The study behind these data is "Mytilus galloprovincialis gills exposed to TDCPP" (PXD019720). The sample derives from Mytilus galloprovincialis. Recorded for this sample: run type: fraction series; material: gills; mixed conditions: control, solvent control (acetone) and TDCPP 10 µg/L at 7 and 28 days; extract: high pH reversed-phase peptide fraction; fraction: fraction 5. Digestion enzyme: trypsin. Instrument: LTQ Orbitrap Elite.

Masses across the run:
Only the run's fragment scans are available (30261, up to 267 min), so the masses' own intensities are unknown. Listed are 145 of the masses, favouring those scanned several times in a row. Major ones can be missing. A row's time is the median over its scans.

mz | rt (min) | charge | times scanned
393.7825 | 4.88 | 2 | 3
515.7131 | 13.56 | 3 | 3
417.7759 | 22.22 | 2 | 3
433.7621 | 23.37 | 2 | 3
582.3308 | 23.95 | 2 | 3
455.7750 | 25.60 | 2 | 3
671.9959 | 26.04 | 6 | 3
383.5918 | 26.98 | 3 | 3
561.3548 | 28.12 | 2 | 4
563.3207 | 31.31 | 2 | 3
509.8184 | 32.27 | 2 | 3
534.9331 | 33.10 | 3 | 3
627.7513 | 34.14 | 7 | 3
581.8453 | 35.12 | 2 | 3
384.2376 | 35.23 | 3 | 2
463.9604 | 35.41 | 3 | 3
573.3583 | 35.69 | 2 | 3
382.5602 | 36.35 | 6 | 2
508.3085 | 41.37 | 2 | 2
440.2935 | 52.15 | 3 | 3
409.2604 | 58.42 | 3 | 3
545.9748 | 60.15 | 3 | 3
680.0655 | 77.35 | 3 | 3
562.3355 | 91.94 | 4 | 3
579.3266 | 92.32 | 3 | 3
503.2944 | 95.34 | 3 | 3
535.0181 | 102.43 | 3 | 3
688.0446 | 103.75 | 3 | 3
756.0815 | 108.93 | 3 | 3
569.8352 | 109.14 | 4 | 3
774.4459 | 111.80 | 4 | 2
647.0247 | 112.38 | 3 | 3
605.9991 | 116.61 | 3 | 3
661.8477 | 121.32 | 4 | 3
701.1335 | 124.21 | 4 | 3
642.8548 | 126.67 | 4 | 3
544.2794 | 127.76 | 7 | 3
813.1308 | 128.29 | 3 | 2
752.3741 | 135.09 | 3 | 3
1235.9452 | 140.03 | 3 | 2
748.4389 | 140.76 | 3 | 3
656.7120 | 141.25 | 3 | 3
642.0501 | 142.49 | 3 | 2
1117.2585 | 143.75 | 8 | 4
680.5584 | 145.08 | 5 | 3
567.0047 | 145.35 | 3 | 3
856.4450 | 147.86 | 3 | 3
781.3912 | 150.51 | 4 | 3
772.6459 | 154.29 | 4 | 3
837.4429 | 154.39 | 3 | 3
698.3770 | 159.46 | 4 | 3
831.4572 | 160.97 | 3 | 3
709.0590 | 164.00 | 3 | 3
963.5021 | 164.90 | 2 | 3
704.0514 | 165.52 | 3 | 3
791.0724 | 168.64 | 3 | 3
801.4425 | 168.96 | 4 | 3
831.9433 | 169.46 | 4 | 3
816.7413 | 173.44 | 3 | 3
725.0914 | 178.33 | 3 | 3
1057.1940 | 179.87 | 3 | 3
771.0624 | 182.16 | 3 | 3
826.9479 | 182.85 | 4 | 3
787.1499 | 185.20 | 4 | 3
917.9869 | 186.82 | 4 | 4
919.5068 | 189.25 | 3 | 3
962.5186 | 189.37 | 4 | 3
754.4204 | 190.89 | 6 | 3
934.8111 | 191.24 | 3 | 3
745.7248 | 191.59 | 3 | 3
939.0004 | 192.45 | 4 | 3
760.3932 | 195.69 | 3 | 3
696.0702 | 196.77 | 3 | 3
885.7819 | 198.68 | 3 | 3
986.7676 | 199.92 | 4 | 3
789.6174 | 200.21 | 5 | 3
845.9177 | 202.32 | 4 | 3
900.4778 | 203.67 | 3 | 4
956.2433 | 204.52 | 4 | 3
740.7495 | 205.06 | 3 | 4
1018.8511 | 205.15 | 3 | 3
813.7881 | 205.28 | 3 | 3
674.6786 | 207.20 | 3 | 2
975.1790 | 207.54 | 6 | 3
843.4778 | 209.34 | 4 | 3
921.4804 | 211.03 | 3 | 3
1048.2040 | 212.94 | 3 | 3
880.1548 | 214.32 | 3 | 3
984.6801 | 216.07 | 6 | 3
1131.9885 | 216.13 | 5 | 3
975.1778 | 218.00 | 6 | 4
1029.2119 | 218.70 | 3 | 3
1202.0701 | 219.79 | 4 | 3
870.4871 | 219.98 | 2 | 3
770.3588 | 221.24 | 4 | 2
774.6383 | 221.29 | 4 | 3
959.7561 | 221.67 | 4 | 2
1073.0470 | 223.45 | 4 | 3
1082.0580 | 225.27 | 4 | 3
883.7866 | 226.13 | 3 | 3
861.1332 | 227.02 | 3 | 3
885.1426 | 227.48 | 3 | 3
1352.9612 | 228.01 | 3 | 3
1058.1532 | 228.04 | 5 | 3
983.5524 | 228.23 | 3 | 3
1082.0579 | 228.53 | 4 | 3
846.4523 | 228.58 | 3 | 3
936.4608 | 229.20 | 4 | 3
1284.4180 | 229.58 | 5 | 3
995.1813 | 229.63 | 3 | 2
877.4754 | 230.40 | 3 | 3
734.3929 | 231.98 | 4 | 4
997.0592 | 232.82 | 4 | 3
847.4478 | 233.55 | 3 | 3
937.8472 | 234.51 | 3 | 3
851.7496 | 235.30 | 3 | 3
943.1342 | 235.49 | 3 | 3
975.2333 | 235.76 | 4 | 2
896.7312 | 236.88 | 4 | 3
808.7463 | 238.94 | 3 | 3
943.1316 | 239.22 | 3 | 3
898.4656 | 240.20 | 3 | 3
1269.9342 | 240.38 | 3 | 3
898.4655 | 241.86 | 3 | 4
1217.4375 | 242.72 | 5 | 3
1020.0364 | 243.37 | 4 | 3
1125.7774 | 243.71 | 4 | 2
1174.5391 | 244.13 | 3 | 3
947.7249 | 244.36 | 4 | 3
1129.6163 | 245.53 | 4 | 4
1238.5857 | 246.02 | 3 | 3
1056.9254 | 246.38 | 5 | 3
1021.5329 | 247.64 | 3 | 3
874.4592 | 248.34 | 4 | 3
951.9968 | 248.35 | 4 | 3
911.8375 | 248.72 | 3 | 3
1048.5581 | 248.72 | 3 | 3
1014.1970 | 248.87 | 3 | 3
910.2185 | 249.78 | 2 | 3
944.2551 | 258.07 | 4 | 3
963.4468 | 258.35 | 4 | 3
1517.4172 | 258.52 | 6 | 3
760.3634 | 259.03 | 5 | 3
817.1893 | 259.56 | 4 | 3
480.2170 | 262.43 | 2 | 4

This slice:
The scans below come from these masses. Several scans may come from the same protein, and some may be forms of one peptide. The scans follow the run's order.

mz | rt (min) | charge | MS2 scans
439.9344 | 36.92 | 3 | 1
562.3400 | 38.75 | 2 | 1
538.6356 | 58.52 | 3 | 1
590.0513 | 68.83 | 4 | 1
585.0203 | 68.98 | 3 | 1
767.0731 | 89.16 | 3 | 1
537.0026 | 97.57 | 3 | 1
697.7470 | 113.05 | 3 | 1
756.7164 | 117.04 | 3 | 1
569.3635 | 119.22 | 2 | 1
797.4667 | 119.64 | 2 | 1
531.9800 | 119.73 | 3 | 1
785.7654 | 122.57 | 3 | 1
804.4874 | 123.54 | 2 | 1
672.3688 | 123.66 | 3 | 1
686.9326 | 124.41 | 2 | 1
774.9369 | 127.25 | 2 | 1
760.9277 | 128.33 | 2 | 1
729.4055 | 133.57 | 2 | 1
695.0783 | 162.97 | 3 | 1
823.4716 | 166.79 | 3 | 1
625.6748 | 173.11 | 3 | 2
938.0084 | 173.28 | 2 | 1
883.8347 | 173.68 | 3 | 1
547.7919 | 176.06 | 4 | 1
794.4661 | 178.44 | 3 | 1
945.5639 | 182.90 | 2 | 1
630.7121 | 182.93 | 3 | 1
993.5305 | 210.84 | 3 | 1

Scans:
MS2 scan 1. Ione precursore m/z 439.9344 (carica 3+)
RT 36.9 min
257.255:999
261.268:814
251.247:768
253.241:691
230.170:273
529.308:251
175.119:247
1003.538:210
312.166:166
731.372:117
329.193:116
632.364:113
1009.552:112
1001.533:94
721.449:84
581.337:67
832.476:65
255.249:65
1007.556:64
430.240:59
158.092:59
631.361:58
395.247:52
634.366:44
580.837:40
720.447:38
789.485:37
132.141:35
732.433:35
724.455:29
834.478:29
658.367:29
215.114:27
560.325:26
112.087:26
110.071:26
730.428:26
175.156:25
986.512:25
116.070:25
Identified fragments: 230.170 -> whole tag; 529.308 -> y5; 175.119 -> y1; 312.166 -> y3-NH3; 731.372 -> y7; 329.193 -> y3; 430.240 -> y4; 158.092 -> y1-NH3; 395.247 -> b3(2+); 789.485 -> b3; 215.114 -> y2-NH3; 112.087 -> Imm-R-NH3
Shortlist:
1) (+229.16)-K(+229.16)SDVTPGR 99%

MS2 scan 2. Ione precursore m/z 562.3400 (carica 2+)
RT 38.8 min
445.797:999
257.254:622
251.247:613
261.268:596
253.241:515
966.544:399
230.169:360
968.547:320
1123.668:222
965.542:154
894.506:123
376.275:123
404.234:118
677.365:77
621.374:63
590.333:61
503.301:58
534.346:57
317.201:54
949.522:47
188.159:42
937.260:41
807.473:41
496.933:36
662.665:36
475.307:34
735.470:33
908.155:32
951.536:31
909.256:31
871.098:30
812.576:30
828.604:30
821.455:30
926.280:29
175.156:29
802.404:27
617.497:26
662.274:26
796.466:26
Identified fragments: 230.169 -> whole tag; 1123.668 -> prec; 376.275 -> y1; 404.234 -> b2; 677.365 -> b5; 621.374 -> y4; 590.333 -> b4; 503.301 -> b3; 534.346 -> y3; 317.201 -> b1; 807.473 -> y6; 475.307 -> a3
Shortlist:
1) (+229.16)-SSVSSAK(+229.16) 90%

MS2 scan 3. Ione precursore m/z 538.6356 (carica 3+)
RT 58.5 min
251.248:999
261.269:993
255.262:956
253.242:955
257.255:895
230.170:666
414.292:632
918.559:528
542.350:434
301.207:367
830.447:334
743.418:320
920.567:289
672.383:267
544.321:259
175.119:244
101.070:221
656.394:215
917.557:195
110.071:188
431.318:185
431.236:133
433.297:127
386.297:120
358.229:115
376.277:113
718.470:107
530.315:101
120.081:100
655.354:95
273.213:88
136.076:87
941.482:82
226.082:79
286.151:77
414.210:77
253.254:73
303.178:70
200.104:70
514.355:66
Identified fragments: 230.170 -> whole tag; 414.292 -> b2; 542.350 -> b3; 301.207 -> b1; 830.447 -> y7; 743.418 -> y6; 672.383 -> y5; 544.321 -> y4; 175.119 -> y1; 101.070 -> Imm-Q; 656.394 -> b4; 431.236 -> y3; 386.297 -> a2; 655.354 -> y5-NH3; 273.213 -> a1; 941.482 -> y8-NH3; 286.151 -> y2-NH3; 414.210 -> y3-NH3; 303.178 -> y2; 514.355 -> a3
Shortlist:
1) (+229.16)-AIQNQSAQLQQR 99%

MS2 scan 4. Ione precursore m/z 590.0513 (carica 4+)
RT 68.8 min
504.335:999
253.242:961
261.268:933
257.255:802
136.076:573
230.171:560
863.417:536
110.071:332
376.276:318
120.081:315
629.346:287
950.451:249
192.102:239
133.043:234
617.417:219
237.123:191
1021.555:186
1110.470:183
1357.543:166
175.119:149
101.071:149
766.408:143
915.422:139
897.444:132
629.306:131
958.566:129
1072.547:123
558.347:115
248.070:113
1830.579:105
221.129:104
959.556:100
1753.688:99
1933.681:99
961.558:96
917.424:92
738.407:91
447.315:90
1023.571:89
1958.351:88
Identified fragments: 504.335 -> y3; 230.171 -> whole tag; 110.071 -> Imm-H; 376.276 -> y1; 629.346 -> b5; 133.043 -> Imm-C(cam); 617.417 -> y4; 101.071 -> Imm-Q; 766.408 -> b6; 897.444 -> b7; 738.407 -> a6; 447.315 -> y2
Shortlist:
1) MREIVHMQAGQC(+57.02)GNQIGAK(+229.16) 90%

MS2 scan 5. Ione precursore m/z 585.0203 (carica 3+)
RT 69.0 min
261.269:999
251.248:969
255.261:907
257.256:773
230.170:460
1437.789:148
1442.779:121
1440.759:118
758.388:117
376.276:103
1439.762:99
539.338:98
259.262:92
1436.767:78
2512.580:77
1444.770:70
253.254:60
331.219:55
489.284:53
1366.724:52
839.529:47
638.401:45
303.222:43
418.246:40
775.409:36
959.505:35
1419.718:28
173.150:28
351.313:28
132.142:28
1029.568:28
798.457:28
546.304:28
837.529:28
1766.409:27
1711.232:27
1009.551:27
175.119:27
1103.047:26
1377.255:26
Identified fragments: 230.170 -> whole tag; 758.388 -> b6; 376.276 -> y1; 539.338 -> y2; 331.219 -> b1; 489.284 -> b3; 638.401 -> y3; 303.222 -> a1; 418.246 -> b2; 546.304 -> b4
Shortlist:
1) (+229.16)-TSAGPDK(+229.16)VYK(+229.16) 90%

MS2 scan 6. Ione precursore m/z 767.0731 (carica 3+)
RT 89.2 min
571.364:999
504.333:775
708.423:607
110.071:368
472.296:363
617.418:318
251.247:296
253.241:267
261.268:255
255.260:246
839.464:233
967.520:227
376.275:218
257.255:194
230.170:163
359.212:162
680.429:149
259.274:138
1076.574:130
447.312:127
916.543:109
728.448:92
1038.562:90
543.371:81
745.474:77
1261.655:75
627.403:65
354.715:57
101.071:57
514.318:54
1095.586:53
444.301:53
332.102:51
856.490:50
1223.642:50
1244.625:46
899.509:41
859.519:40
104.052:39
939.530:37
Against scan 4, the neutral mass is about 57.98 Da lighter. The peaks in common include that scan's y1, y2, y3 and y4. Moved by the same mass: scan 4's b5 to 571.364 (b3 here), b6 to 708.423 (b4 here), b7 to 839.464 (b5 here).
Identified fragments: 571.364 -> b3; 504.333 -> y3; 708.423 -> b4; 110.071 -> Imm-H; 472.296 -> b2; 617.418 -> y4; 839.464 -> b5; 967.520 -> b6; 376.275 -> y1; 230.170 -> whole tag; 359.212 -> b1; 680.429 -> a4; 1076.574 -> y8; 447.312 -> y2; 916.543 -> y7; 728.448 -> y5-NH3; 1038.562 -> b7; 543.371 -> a3; 745.474 -> y5; 1261.655 -> y10; 354.715 -> b4(2+); 101.071 -> Imm-Q; 1095.586 -> b8; 444.301 -> a2; 332.102 -> int. C(+57.02)GN; 1223.642 -> b9; 1244.625 -> y10-NH3; 899.509 -> y7-NH3; 859.519 -> y6; 104.052 -> Imm-M; 939.530 -> a6
Shortlist:
1) (+229.16)-EIVHMQAGQC(+57.02)GNQIGAK(+229.16) 99%

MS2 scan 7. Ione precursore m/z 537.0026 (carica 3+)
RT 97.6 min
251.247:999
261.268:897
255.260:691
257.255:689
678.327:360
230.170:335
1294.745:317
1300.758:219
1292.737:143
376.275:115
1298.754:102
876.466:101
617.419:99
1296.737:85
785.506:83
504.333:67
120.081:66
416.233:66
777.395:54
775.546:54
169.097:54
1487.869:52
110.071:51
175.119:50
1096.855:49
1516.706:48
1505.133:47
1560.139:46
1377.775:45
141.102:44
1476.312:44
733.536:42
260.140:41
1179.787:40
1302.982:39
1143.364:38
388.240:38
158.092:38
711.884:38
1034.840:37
Identified fragments: 678.327 -> b4; 230.170 -> whole tag; 376.275 -> y1; 876.466 -> b6; 120.081 -> Imm-F; 416.233 -> b2; 777.395 -> b5; 733.536 -> y2; 388.240 -> a2
Shortlist:
1) (+229.16)-GEFDVVK(+229.16)K(+229.16) 90%

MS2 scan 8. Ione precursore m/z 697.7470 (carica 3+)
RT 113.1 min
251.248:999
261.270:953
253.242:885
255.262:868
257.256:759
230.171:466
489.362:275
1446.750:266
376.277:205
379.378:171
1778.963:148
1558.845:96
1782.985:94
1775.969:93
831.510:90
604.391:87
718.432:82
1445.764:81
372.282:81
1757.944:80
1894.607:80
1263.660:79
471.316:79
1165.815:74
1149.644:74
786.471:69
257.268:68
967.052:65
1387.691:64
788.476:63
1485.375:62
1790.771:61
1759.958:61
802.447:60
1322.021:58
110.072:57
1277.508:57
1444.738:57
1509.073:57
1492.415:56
Identified fragments: 230.171 -> whole tag; 489.362 -> y2; 376.277 -> y1; 831.510 -> y5; 604.391 -> y3; 718.432 -> y4; 372.282 -> a2; 1263.660 -> y9; 471.316 -> b3; 802.447 -> y10-NH3(2+)
Shortlist:
1) (+229.16)-GLAK(+229.16)DESTLNDLK(+229.16) 90%

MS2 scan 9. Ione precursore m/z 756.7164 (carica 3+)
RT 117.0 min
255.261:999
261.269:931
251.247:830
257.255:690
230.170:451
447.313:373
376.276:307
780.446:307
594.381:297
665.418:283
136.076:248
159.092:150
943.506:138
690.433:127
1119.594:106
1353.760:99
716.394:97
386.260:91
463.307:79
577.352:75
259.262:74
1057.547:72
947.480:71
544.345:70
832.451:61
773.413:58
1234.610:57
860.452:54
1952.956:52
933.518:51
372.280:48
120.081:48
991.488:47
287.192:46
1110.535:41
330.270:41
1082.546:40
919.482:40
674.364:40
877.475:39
Identified fragments: 230.170 -> whole tag; 447.313 -> y2; 376.276 -> y1; 780.446 -> y5; 594.381 -> y3; 665.418 -> y4; 136.076 -> Imm-Y; 159.092 -> Imm-W; 943.506 -> y6; 716.394 -> b4; 577.352 -> y3-NH3; 1057.547 -> y7; 947.480 -> b7; 544.345 -> b2; 832.451 -> a6; 773.413 -> b5; 860.452 -> b6; 120.081 -> Imm-F; 1110.535 -> b8; 1082.546 -> a8; 919.482 -> a7
Shortlist:
1) WK(+229.16)GDGSSYTNYDAFAK(+229.16) 99%

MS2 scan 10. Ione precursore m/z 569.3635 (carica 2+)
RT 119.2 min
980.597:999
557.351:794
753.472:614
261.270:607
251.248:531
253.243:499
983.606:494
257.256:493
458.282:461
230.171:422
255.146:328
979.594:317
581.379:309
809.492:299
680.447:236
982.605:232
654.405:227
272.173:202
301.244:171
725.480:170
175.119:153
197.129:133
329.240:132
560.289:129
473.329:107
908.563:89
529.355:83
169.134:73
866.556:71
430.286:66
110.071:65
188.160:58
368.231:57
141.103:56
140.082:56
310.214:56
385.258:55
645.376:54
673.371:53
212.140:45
Identified fragments: 557.351 -> b3; 753.472 -> b5; 458.282 -> b2; 230.171 -> whole tag; 255.146 -> y2-NH3; 581.379 -> y5; 809.492 -> y7; 680.447 -> y6; 654.405 -> b4; 272.173 -> y2; 301.244 -> a1; 725.480 -> a5; 175.119 -> y1; 197.129 -> int. VP; 329.240 -> b1; 529.355 -> a3; 169.134 -> int. VP-CO; 866.556 -> b6; 430.286 -> a2; 368.231 -> y3-NH3; 310.214 -> int. PVI; 385.258 -> y3
Shortlist:
1) (+229.16)-VEVPVIPR 99%

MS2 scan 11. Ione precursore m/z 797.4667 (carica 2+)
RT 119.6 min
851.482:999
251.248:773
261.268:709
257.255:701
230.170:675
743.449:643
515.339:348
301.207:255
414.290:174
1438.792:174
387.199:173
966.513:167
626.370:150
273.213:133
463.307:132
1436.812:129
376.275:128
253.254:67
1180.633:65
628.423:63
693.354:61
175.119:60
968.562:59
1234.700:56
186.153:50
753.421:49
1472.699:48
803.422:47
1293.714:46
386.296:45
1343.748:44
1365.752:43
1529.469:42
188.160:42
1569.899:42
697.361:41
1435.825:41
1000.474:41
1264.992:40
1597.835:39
Identified fragments: 851.482 -> y5; 230.170 -> whole tag; 743.449 -> b5; 515.339 -> b3; 301.207 -> b1; 414.290 -> b2; 966.513 -> y6; 626.370 -> y3; 273.213 -> a1; 463.307 -> y2; 376.275 -> y1; 1180.633 -> y8; 628.423 -> b4; 968.562 -> b7; 1293.714 -> y9; 386.296 -> a2
Shortlist:
1) (+229.16)-ALTIDPQYSK(+229.16) 99%

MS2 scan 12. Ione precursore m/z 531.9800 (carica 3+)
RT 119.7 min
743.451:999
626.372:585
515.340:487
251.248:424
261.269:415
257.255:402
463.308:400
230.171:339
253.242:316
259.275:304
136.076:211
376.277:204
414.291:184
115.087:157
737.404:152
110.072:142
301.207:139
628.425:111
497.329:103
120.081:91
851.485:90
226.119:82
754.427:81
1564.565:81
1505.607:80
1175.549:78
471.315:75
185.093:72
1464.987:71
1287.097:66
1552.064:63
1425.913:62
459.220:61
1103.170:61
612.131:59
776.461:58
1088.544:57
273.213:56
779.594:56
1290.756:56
The same neutral mass as scan 11, in a different charge state and at about the same time. Shared peaks include scan 11's b2, b3, b4, b5, y1, y2, y3 and y5.
Identified fragments: 743.451 -> b5; 626.372 -> y3; 515.340 -> b3; 463.308 -> y2; 230.171 -> whole tag; 136.076 -> Imm-Y; 376.277 -> y1; 414.291 -> b2; 737.404 -> y4-NH3; 301.207 -> b1; 628.425 -> b4; 497.329 -> b3-H2O; 851.485 -> y5; 226.119 -> int. PQ; 754.427 -> y4; 273.213 -> a1
Shortlist:
1) (+229.16)-ALTIDPQYSK(+229.16) 99%

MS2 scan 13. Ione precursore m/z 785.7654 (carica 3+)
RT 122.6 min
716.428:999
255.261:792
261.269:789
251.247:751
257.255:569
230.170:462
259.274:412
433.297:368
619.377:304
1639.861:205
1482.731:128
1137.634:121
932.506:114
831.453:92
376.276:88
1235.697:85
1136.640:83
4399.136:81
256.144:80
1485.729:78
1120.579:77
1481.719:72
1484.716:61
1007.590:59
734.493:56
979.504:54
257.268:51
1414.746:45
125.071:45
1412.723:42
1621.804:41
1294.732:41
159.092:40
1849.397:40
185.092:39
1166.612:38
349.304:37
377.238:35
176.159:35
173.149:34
Identified fragments: 716.428 -> y4; 230.170 -> whole tag; 433.297 -> y2; 619.377 -> y3; 1639.861 -> b11; 932.506 -> y6; 831.453 -> y5; 376.276 -> y1; 1235.697 -> b7; 1136.640 -> b6; 1120.579 -> y8; 1007.590 -> b5; 734.493 -> b2; 1621.804 -> y13; 159.092 -> Imm-W; 377.238 -> b1
Shortlist:
1) (+229.16)-FK(+229.16)SGEEVSTTDPWGK(+229.16) 99%

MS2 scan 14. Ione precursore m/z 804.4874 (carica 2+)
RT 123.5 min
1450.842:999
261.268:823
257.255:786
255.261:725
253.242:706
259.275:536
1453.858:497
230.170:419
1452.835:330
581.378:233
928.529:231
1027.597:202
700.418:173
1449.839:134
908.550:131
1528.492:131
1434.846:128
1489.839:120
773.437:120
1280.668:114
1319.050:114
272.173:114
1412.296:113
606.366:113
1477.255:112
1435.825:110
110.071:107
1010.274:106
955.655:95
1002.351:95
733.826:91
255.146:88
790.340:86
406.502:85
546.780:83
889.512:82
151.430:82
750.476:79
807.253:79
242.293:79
Compared with scan 10, the neutral mass is about 470.25 Da heavier. Shared peaks include scan 10's y2 and y5. Moved by the same mass: that scan's b2 to 928.529 (b6 here), b3 to 1027.597 (b7 here).
Identified fragments: 230.170 -> whole tag; 581.378 -> y5; 928.529 -> b6; 1027.597 -> b7; 700.418 -> b4; 908.550 -> y8; 272.173 -> y2; 255.146 -> y2-NH3
Shortlist:
1) (+42.01)-ATQK(+229.16)VEVPVIPR 70%

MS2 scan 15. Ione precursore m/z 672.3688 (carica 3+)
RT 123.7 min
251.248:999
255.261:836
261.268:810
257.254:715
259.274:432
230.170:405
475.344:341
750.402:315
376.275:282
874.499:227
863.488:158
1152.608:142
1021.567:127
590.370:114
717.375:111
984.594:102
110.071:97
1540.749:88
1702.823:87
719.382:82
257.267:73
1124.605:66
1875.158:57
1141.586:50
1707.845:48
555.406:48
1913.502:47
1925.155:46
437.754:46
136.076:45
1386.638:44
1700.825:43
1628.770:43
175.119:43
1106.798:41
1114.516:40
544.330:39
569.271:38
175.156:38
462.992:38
Identified fragments: 230.170 -> whole tag; 475.344 -> y2; 750.402 -> y4; 376.275 -> y1; 874.499 -> b4; 863.488 -> y5; 1152.608 -> b6; 1021.567 -> b5; 590.370 -> y3; 1540.749 -> b9; 1141.586 -> y7; 437.754 -> b4(2+)
Shortlist:
1) (+229.16)-K(+229.16)DGDFMLC(+57.02)DVK(+229.16) 99%

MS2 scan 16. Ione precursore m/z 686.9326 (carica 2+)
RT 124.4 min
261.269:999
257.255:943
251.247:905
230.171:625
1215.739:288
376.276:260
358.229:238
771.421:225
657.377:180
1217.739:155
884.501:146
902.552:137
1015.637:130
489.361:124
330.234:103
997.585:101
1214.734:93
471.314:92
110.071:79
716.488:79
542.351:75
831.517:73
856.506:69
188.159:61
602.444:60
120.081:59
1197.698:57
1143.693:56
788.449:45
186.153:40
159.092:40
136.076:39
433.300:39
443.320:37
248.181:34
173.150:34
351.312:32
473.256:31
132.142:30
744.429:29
Identified fragments: 230.171 -> whole tag; 376.276 -> y1; 358.229 -> b1; 771.421 -> b5; 657.377 -> b4; 884.501 -> b6; 902.552 -> y6; 1015.637 -> y7; 489.361 -> y2; 330.234 -> a1; 997.585 -> b7; 471.314 -> b2; 716.488 -> y4; 542.351 -> b3; 831.517 -> y5; 856.506 -> a6; 602.444 -> y3; 443.320 -> a2
Shortlist:
1) (+229.16)-QLADNLLK(+229.16) 99%

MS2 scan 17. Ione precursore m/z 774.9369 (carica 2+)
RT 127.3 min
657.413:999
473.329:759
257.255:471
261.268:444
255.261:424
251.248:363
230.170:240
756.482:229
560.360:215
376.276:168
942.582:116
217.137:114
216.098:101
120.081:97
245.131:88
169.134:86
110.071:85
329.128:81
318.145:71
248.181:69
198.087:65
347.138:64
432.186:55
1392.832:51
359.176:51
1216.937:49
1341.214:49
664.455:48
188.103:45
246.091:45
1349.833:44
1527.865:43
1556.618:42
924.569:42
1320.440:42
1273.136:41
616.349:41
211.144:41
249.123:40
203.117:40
Identified fragments: 657.413 -> y4; 473.329 -> y2; 230.170 -> whole tag; 756.482 -> y5; 560.360 -> y3; 376.276 -> y1; 942.582 -> y7; 217.137 -> a2; 216.098 -> int. NT; 120.081 -> Imm-F; 245.131 -> b2; 329.128 -> int. MNT-H2O; 198.087 -> int. NT-H2O; 347.138 -> int. MNT; 359.176 -> b3; 188.103 -> int. NT-CO; 246.091 -> int. MN; 924.569 -> y7-H2O; 249.123 -> int. TF
Shortlist:
1) IMNTFSVVPSPK(+229.16) 99%

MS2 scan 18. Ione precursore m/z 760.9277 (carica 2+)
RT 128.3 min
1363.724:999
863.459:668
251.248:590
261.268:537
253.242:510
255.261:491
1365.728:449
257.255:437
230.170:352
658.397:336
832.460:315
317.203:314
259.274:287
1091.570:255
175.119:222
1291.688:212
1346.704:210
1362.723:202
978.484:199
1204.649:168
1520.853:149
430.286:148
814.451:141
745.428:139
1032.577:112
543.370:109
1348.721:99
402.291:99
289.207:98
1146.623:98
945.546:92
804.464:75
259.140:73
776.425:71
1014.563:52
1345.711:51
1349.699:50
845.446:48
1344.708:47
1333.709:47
Identified fragments: 863.459 -> y8; 230.170 -> whole tag; 658.397 -> b4; 832.460 -> b6; 317.203 -> b1; 1091.570 -> y10; 175.119 -> y1; 978.484 -> y9; 1204.649 -> y11; 1520.853 -> prec; 430.286 -> b2; 814.451 -> b6-H2O; 745.428 -> b5; 1032.577 -> b8; 543.370 -> b3; 402.291 -> a2; 289.207 -> a1; 1146.623 -> b9; 945.546 -> b7; 804.464 -> a6; 259.140 -> y2-NH3; 776.425 -> y7; 1014.563 -> b8-H2O; 845.446 -> y8-H2O
Shortlist:
1) (+229.16)-SILDSSLSNVTR 99%

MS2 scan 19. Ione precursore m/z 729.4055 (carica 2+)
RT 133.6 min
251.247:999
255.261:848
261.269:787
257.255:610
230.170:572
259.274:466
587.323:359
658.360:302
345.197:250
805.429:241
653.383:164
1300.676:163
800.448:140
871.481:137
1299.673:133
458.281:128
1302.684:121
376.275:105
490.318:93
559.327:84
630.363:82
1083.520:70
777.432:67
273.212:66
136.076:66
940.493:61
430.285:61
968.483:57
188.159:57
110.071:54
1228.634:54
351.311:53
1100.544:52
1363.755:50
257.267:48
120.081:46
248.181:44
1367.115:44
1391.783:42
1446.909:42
Identified fragments: 230.170 -> whole tag; 587.323 -> b3; 658.360 -> b4; 345.197 -> b1; 805.429 -> b5; 653.383 -> y3; 800.448 -> y4; 871.481 -> y5; 458.281 -> b2; 376.275 -> y1; 490.318 -> y2; 559.327 -> a3; 630.363 -> a4; 777.432 -> a5; 136.076 -> Imm-Y; 940.493 -> a6; 430.285 -> a2; 968.483 -> b6; 120.081 -> Imm-F
Shortlist:
1) (+229.16)-DLEAFYNK(+229.16) 99%

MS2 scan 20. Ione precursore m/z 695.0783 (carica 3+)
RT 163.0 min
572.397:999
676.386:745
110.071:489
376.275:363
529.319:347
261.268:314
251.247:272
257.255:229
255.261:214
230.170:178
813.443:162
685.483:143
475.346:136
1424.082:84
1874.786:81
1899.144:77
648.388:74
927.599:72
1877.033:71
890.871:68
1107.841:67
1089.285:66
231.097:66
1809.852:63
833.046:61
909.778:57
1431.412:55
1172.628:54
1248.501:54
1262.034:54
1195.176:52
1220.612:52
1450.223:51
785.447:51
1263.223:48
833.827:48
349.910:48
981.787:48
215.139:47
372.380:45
Identified fragments: 572.397 -> y3; 676.386 -> b4; 110.071 -> Imm-H; 376.275 -> y1; 529.319 -> b3; 230.170 -> whole tag; 813.443 -> b5; 685.483 -> y4; 475.346 -> y2; 648.388 -> a4; 927.599 -> y6; 231.097 -> int. TE; 785.447 -> a5
Shortlist:
1) (+229.16)-VAEFHTELELLPVK(+229.16) 99%

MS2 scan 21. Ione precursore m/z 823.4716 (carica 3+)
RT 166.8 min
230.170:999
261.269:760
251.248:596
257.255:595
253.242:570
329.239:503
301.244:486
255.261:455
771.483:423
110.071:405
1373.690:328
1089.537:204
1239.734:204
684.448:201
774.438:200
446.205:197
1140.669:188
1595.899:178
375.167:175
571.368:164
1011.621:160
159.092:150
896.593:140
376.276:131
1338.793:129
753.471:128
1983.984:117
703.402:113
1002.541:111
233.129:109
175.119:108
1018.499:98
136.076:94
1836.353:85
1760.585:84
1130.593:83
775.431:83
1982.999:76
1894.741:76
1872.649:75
Identified fragments: 230.170 -> whole tag; 329.239 -> b1; 301.244 -> a1; 1239.734 -> y6; 774.438 -> b5; 446.205 -> int. PYNA; 1140.669 -> y5; 1595.899 -> y9; 375.167 -> int. PYN; 1011.621 -> y4; 896.593 -> y3; 376.276 -> y1; 1338.793 -> y7; 703.402 -> b4; 1002.541 -> b7; 136.076 -> Imm-Y; 1130.593 -> b8
Shortlist:
1) (+229.16)-VPYNAVEQVVEDYK(+229.16)K(+229.16) 99%

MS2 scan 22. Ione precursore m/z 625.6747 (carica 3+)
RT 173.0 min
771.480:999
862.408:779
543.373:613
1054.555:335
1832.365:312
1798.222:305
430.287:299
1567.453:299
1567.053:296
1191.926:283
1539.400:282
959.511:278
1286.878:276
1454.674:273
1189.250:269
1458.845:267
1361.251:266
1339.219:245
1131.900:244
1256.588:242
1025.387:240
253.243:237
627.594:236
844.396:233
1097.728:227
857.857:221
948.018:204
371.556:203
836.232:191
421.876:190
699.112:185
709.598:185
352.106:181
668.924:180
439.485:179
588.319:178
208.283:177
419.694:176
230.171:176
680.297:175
Identified fragments: 771.480 -> b5; 862.408 -> y8; 543.373 -> b3; 430.287 -> b2; 844.396 -> y8-H2O; 230.171 -> whole tag
Shortlist:
1) (+229.16)-SILIDLEPGTMDSVR 90%

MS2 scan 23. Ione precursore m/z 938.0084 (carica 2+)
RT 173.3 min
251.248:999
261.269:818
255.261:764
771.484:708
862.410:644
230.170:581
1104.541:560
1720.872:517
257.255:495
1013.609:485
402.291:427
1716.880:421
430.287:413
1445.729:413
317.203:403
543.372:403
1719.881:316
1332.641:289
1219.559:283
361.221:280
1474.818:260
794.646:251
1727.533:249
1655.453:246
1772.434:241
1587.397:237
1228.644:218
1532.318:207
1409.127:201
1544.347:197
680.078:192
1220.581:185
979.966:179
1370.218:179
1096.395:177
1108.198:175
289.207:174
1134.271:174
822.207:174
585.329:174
Same neutral mass as scan 22, at another charge and at about the same time. Recurring here: that scan's b2, b3, b5 and y8.
Identified fragments: 771.484 -> b5; 862.410 -> y8; 230.170 -> whole tag; 1104.541 -> y10; 1013.609 -> b7; 402.291 -> a2; 430.287 -> b2; 1445.729 -> y13; 317.203 -> b1; 543.372 -> b3; 1332.641 -> y12; 1219.559 -> y11; 361.221 -> y3; 289.207 -> a1
Shortlist:
1) (+229.16)-SILIDLEPGTMDSVR 99%

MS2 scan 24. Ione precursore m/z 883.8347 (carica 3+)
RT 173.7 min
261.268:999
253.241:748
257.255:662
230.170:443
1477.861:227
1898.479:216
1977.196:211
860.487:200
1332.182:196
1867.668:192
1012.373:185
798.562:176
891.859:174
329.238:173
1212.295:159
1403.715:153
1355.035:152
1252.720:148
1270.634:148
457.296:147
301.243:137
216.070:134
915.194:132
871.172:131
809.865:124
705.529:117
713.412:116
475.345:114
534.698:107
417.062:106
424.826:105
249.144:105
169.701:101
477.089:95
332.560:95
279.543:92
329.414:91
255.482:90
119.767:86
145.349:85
Identified fragments: 230.170 -> whole tag; 860.487 -> b5; 329.238 -> b1; 1403.715 -> b10; 457.296 -> b2; 301.243 -> a1; 713.412 -> b4; 475.345 -> y2
Shortlist:
1) (+229.16)-VQQQFAELDDK(+229.16)WLDVK(+229.16) 90%

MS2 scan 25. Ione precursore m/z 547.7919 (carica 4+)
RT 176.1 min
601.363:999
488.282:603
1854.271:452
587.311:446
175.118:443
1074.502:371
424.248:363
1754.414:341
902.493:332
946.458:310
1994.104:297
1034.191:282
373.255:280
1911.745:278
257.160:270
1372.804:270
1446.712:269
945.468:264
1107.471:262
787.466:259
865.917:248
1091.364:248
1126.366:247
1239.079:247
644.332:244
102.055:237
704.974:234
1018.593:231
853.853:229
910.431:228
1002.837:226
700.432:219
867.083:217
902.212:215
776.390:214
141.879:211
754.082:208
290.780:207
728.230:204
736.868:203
Identified fragments: 601.363 -> y5; 488.282 -> y4; 587.311 -> b3; 175.118 -> y1; 1074.502 -> b8; 424.248 -> b2; 902.493 -> y8; 373.255 -> y3; 257.160 -> y2-NH3; 945.468 -> b7; 787.466 -> y7; 102.055 -> Imm-E; 700.432 -> y6
Shortlist:
1) (+229.16)-GHYTEGAELVDSVLDVVR 99%

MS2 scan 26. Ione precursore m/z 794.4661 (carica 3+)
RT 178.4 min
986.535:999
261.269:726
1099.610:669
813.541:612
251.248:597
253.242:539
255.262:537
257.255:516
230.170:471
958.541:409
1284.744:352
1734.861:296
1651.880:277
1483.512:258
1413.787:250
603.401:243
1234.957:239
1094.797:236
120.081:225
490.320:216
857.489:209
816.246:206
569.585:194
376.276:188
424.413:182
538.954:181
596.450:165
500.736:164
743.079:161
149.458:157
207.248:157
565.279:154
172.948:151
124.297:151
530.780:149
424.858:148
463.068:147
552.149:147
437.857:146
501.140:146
Identified fragments: 986.535 -> b7; 1099.610 -> b8; 813.541 -> y5; 230.170 -> whole tag; 958.541 -> a7; 603.401 -> y3; 490.320 -> y2; 857.489 -> b6; 376.276 -> y1
Shortlist:
1) (+229.16)-LQSLEGELVNQQPLLNK(+229.16) 90%

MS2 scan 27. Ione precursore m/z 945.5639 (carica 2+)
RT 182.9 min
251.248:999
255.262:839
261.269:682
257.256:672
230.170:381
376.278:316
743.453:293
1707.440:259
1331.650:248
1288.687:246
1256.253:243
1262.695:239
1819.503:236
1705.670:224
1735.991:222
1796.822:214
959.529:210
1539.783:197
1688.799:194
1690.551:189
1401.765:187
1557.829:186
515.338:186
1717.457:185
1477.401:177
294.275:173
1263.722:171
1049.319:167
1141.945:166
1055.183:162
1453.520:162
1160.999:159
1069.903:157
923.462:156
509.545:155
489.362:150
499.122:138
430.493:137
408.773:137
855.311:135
Identified fragments: 230.170 -> whole tag; 376.278 -> y1; 743.453 -> b5; 1288.687 -> b10; 959.529 -> b7; 1401.765 -> b11; 515.338 -> b3; 489.362 -> y2
Shortlist:
1) (+229.16)-LTAIDSESLELLK(+229.16) 99%

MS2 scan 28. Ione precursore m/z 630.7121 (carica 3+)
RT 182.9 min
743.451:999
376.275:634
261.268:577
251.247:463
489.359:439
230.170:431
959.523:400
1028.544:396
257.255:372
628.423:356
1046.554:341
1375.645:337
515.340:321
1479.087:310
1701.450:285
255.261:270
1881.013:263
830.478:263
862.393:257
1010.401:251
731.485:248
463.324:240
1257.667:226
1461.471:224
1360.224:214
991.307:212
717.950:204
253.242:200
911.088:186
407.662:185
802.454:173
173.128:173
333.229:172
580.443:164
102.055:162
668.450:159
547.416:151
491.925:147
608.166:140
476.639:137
The same neutral mass as scan 27, in a different charge state and at about the same time. Recurring here: that scan's b3, b5, b7, y1 and y2.
Identified fragments: 743.451 -> b5; 376.275 -> y1; 489.359 -> y2; 230.170 -> whole tag; 959.523 -> b7; 1028.544 -> b8-H2O; 628.423 -> b4; 1046.554 -> b8; 515.340 -> b3; 830.478 -> b6; 731.485 -> y4; 102.055 -> Imm-E
Shortlist:
1) (+229.16)-LTAIDSESLELLK(+229.16) 99%

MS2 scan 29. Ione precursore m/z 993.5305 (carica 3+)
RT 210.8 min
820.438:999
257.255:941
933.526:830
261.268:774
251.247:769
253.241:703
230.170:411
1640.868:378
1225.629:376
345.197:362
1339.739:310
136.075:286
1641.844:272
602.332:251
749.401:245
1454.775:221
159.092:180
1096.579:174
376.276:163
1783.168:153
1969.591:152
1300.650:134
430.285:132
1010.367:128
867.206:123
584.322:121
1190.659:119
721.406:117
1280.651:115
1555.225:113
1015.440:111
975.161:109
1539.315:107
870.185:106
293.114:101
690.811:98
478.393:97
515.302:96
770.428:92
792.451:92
Identified fragments: 820.438 -> b6; 933.526 -> b7; 230.170 -> whole tag; 1640.868 -> y9; 1225.629 -> b9; 345.197 -> b1; 136.075 -> Imm-Y; 602.332 -> b4; 749.401 -> b5; 1454.775 -> y8; 159.092 -> Imm-W; 1096.579 -> b8; 376.276 -> y1; 430.285 -> a2; 584.322 -> b4-H2O; 721.406 -> a5; 293.114 -> int. YE; 515.302 -> b3
Shortlist:
1) (+229.16)-DIGSFALYEIWDSEENFK(+229.16)K(+229.16) 99%

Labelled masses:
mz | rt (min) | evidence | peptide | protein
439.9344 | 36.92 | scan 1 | (+229.16)-K(+229.16)SDVTPGR | EF-hand domain-containing protein (A0A8B6DN95)
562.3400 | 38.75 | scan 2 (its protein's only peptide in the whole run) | (+229.16)-SSVSSAK(+229.16) | La-related protein 4 (A0A8B6GJL5) (rests on one peptide)
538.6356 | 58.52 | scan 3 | (+229.16)-AIQNQSAQLQQR | Dystonin (A0A8B6H9N8)
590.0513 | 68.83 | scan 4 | MREIVHMQAGQC(+57.02)GNQIGAK(+229.16) | Tubulin beta chain (A0A8B6FTF9)
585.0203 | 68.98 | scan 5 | (+229.16)-TSAGPDK(+229.16)VYK(+229.16) | Uncharacterized protein (A0A8B6BMA1)
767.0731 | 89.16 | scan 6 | (+229.16)-EIVHMQAGQC(+57.02)GNQIGAK(+229.16) | Tubulin beta chain (A0A8B6FTF9)
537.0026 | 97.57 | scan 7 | (+229.16)-GEFDVVK(+229.16)K(+229.16) | Poly [ADP-ribose] polymerase (A0A8B6CDI4)
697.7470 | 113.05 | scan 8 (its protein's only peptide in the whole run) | (+229.16)-GLAK(+229.16)DESTLNDLK(+229.16) | Ubiquitin-like domain-containing protein (A0A8B6D7V7) (rests on one peptide)
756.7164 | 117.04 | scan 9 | WK(+229.16)GDGSSYTNYDAFAK(+229.16) | Uncharacterized protein (A0A8B6BMA1)
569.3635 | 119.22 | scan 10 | (+229.16)-VEVPVIPR | Receptor-interacting serine/threonine-protein kinase 1 (A0A8B6D6Q9)
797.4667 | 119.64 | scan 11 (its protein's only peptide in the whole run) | (+229.16)-ALTIDPQYSK(+229.16) | Small glutamine-rich tetratricopeptide repeat-containing protein alpha (A0A8B6BW66) (rests on one peptide)
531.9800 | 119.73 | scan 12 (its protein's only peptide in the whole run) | (+229.16)-ALTIDPQYSK(+229.16) | Small glutamine-rich tetratricopeptide repeat-containing protein alpha (A0A8B6BW66) (rests on one peptide)
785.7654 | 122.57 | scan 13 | (+229.16)-FK(+229.16)SGEEVSTTDPWGK(+229.16) | Uncharacterized protein (A0A8B6BMA1)
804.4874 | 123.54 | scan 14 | (+42.01)-ATQK(+229.16)VEVPVIPR (uncertain) | Receptor-interacting serine/threonine-protein kinase 1 (A0A8B6D6Q9), if the peptide is right
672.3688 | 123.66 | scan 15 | (+229.16)-K(+229.16)DGDFMLC(+57.02)DVK(+229.16) | Uncharacterized protein (A0A8B6BMA1)
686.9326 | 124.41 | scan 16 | (+229.16)-QLADNLLK(+229.16) | Dystonin (A0A8B6H9N8)
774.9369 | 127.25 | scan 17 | IMNTFSVVPSPK(+229.16) | Tubulin beta chain (A0A8B6FTF9)
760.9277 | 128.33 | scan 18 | (+229.16)-SILDSSLSNVTR | Rootletin (A0A8B6DSH5)
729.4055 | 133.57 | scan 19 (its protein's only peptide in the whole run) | (+229.16)-DLEAFYNK(+229.16) | Uncharacterized protein (A0A8B6DEU3) (rests on one peptide)
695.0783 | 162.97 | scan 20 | (+229.16)-VAEFHTELELLPVK(+229.16) | 26S proteasome non-ATPase regulatory subunit 8 (A0A8B6CYZ6)
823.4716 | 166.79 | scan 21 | (+229.16)-VPYNAVEQVVEDYK(+229.16)K(+229.16) | Receptor-interacting serine/threonine-protein kinase 1 (A0A8B6D6Q9)
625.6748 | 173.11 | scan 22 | (+229.16)-SILIDLEPGTMDSVR | a variant or close relative of Tubulin beta chain (A0A8B6FTF9)
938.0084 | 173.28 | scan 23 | (+229.16)-SILIDLEPGTMDSVR | a variant or close relative of Tubulin beta chain (A0A8B6FTF9)
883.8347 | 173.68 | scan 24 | (+229.16)-VQQQFAELDDK(+229.16)WLDVK(+229.16) | Dystonin (A0A8B6H9N8)
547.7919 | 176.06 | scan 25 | (+229.16)-GHYTEGAELVDSVLDVVR | Tubulin beta chain (A0A8B6FTF9)
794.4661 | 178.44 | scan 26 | (+229.16)-LQSLEGELVNQQPLLNK(+229.16) | Dystonin (A0A8B6H9N8)
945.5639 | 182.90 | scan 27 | (+229.16)-LTAIDSESLELLK(+229.16) | Receptor-interacting serine/threonine-protein kinase 1 (A0A8B6D6Q9)
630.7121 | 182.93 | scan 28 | (+229.16)-LTAIDSESLELLK(+229.16) | Receptor-interacting serine/threonine-protein kinase 1 (A0A8B6D6Q9)
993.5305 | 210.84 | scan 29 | (+229.16)-DIGSFALYEIWDSEENFK(+229.16)K(+229.16) | EF-hand domain-containing protein (A0A8B6DN95)

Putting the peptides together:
- Scans 1 and 29: 2 peptides of EF-hand domain-containing protein (MGAL_10B051891, A0A8B6DN95). These scans cover residues 159-166 and 272-290 of its 326 residues.
- Scans 3, 16, 24 and 26: 4 peptides of Dystonin (MGAL_10B005240, A0A8B6H9N8). These scans cover residues 2554-2569, 2693-2709, 3365-3372 and 3381-3392 of its 5335 residues.
- Scans 4, 6, 17, 22, 23 and 25: 5 peptides of Tubulin beta chain (MGAL_10B061204, A0A8B6FTF9) or of its close relatives.
- Scans 5, 9, 13 and 15: 4 peptides of Uncharacterized protein (MGAL_10B091240, A0A8B6BMA1). These scans cover residues 8-23 and 46-81 of its 140 residues.
- Scans 10, 21, 27 and 28: 3 peptides of Receptor-interacting serine/threonine-protein kinase 1 (MGAL_10B040088, A0A8B6D6Q9). These scans cover residues 6-13, 556-568 and 992-1006 of its 1051 residues. Scan 14 may belong here too.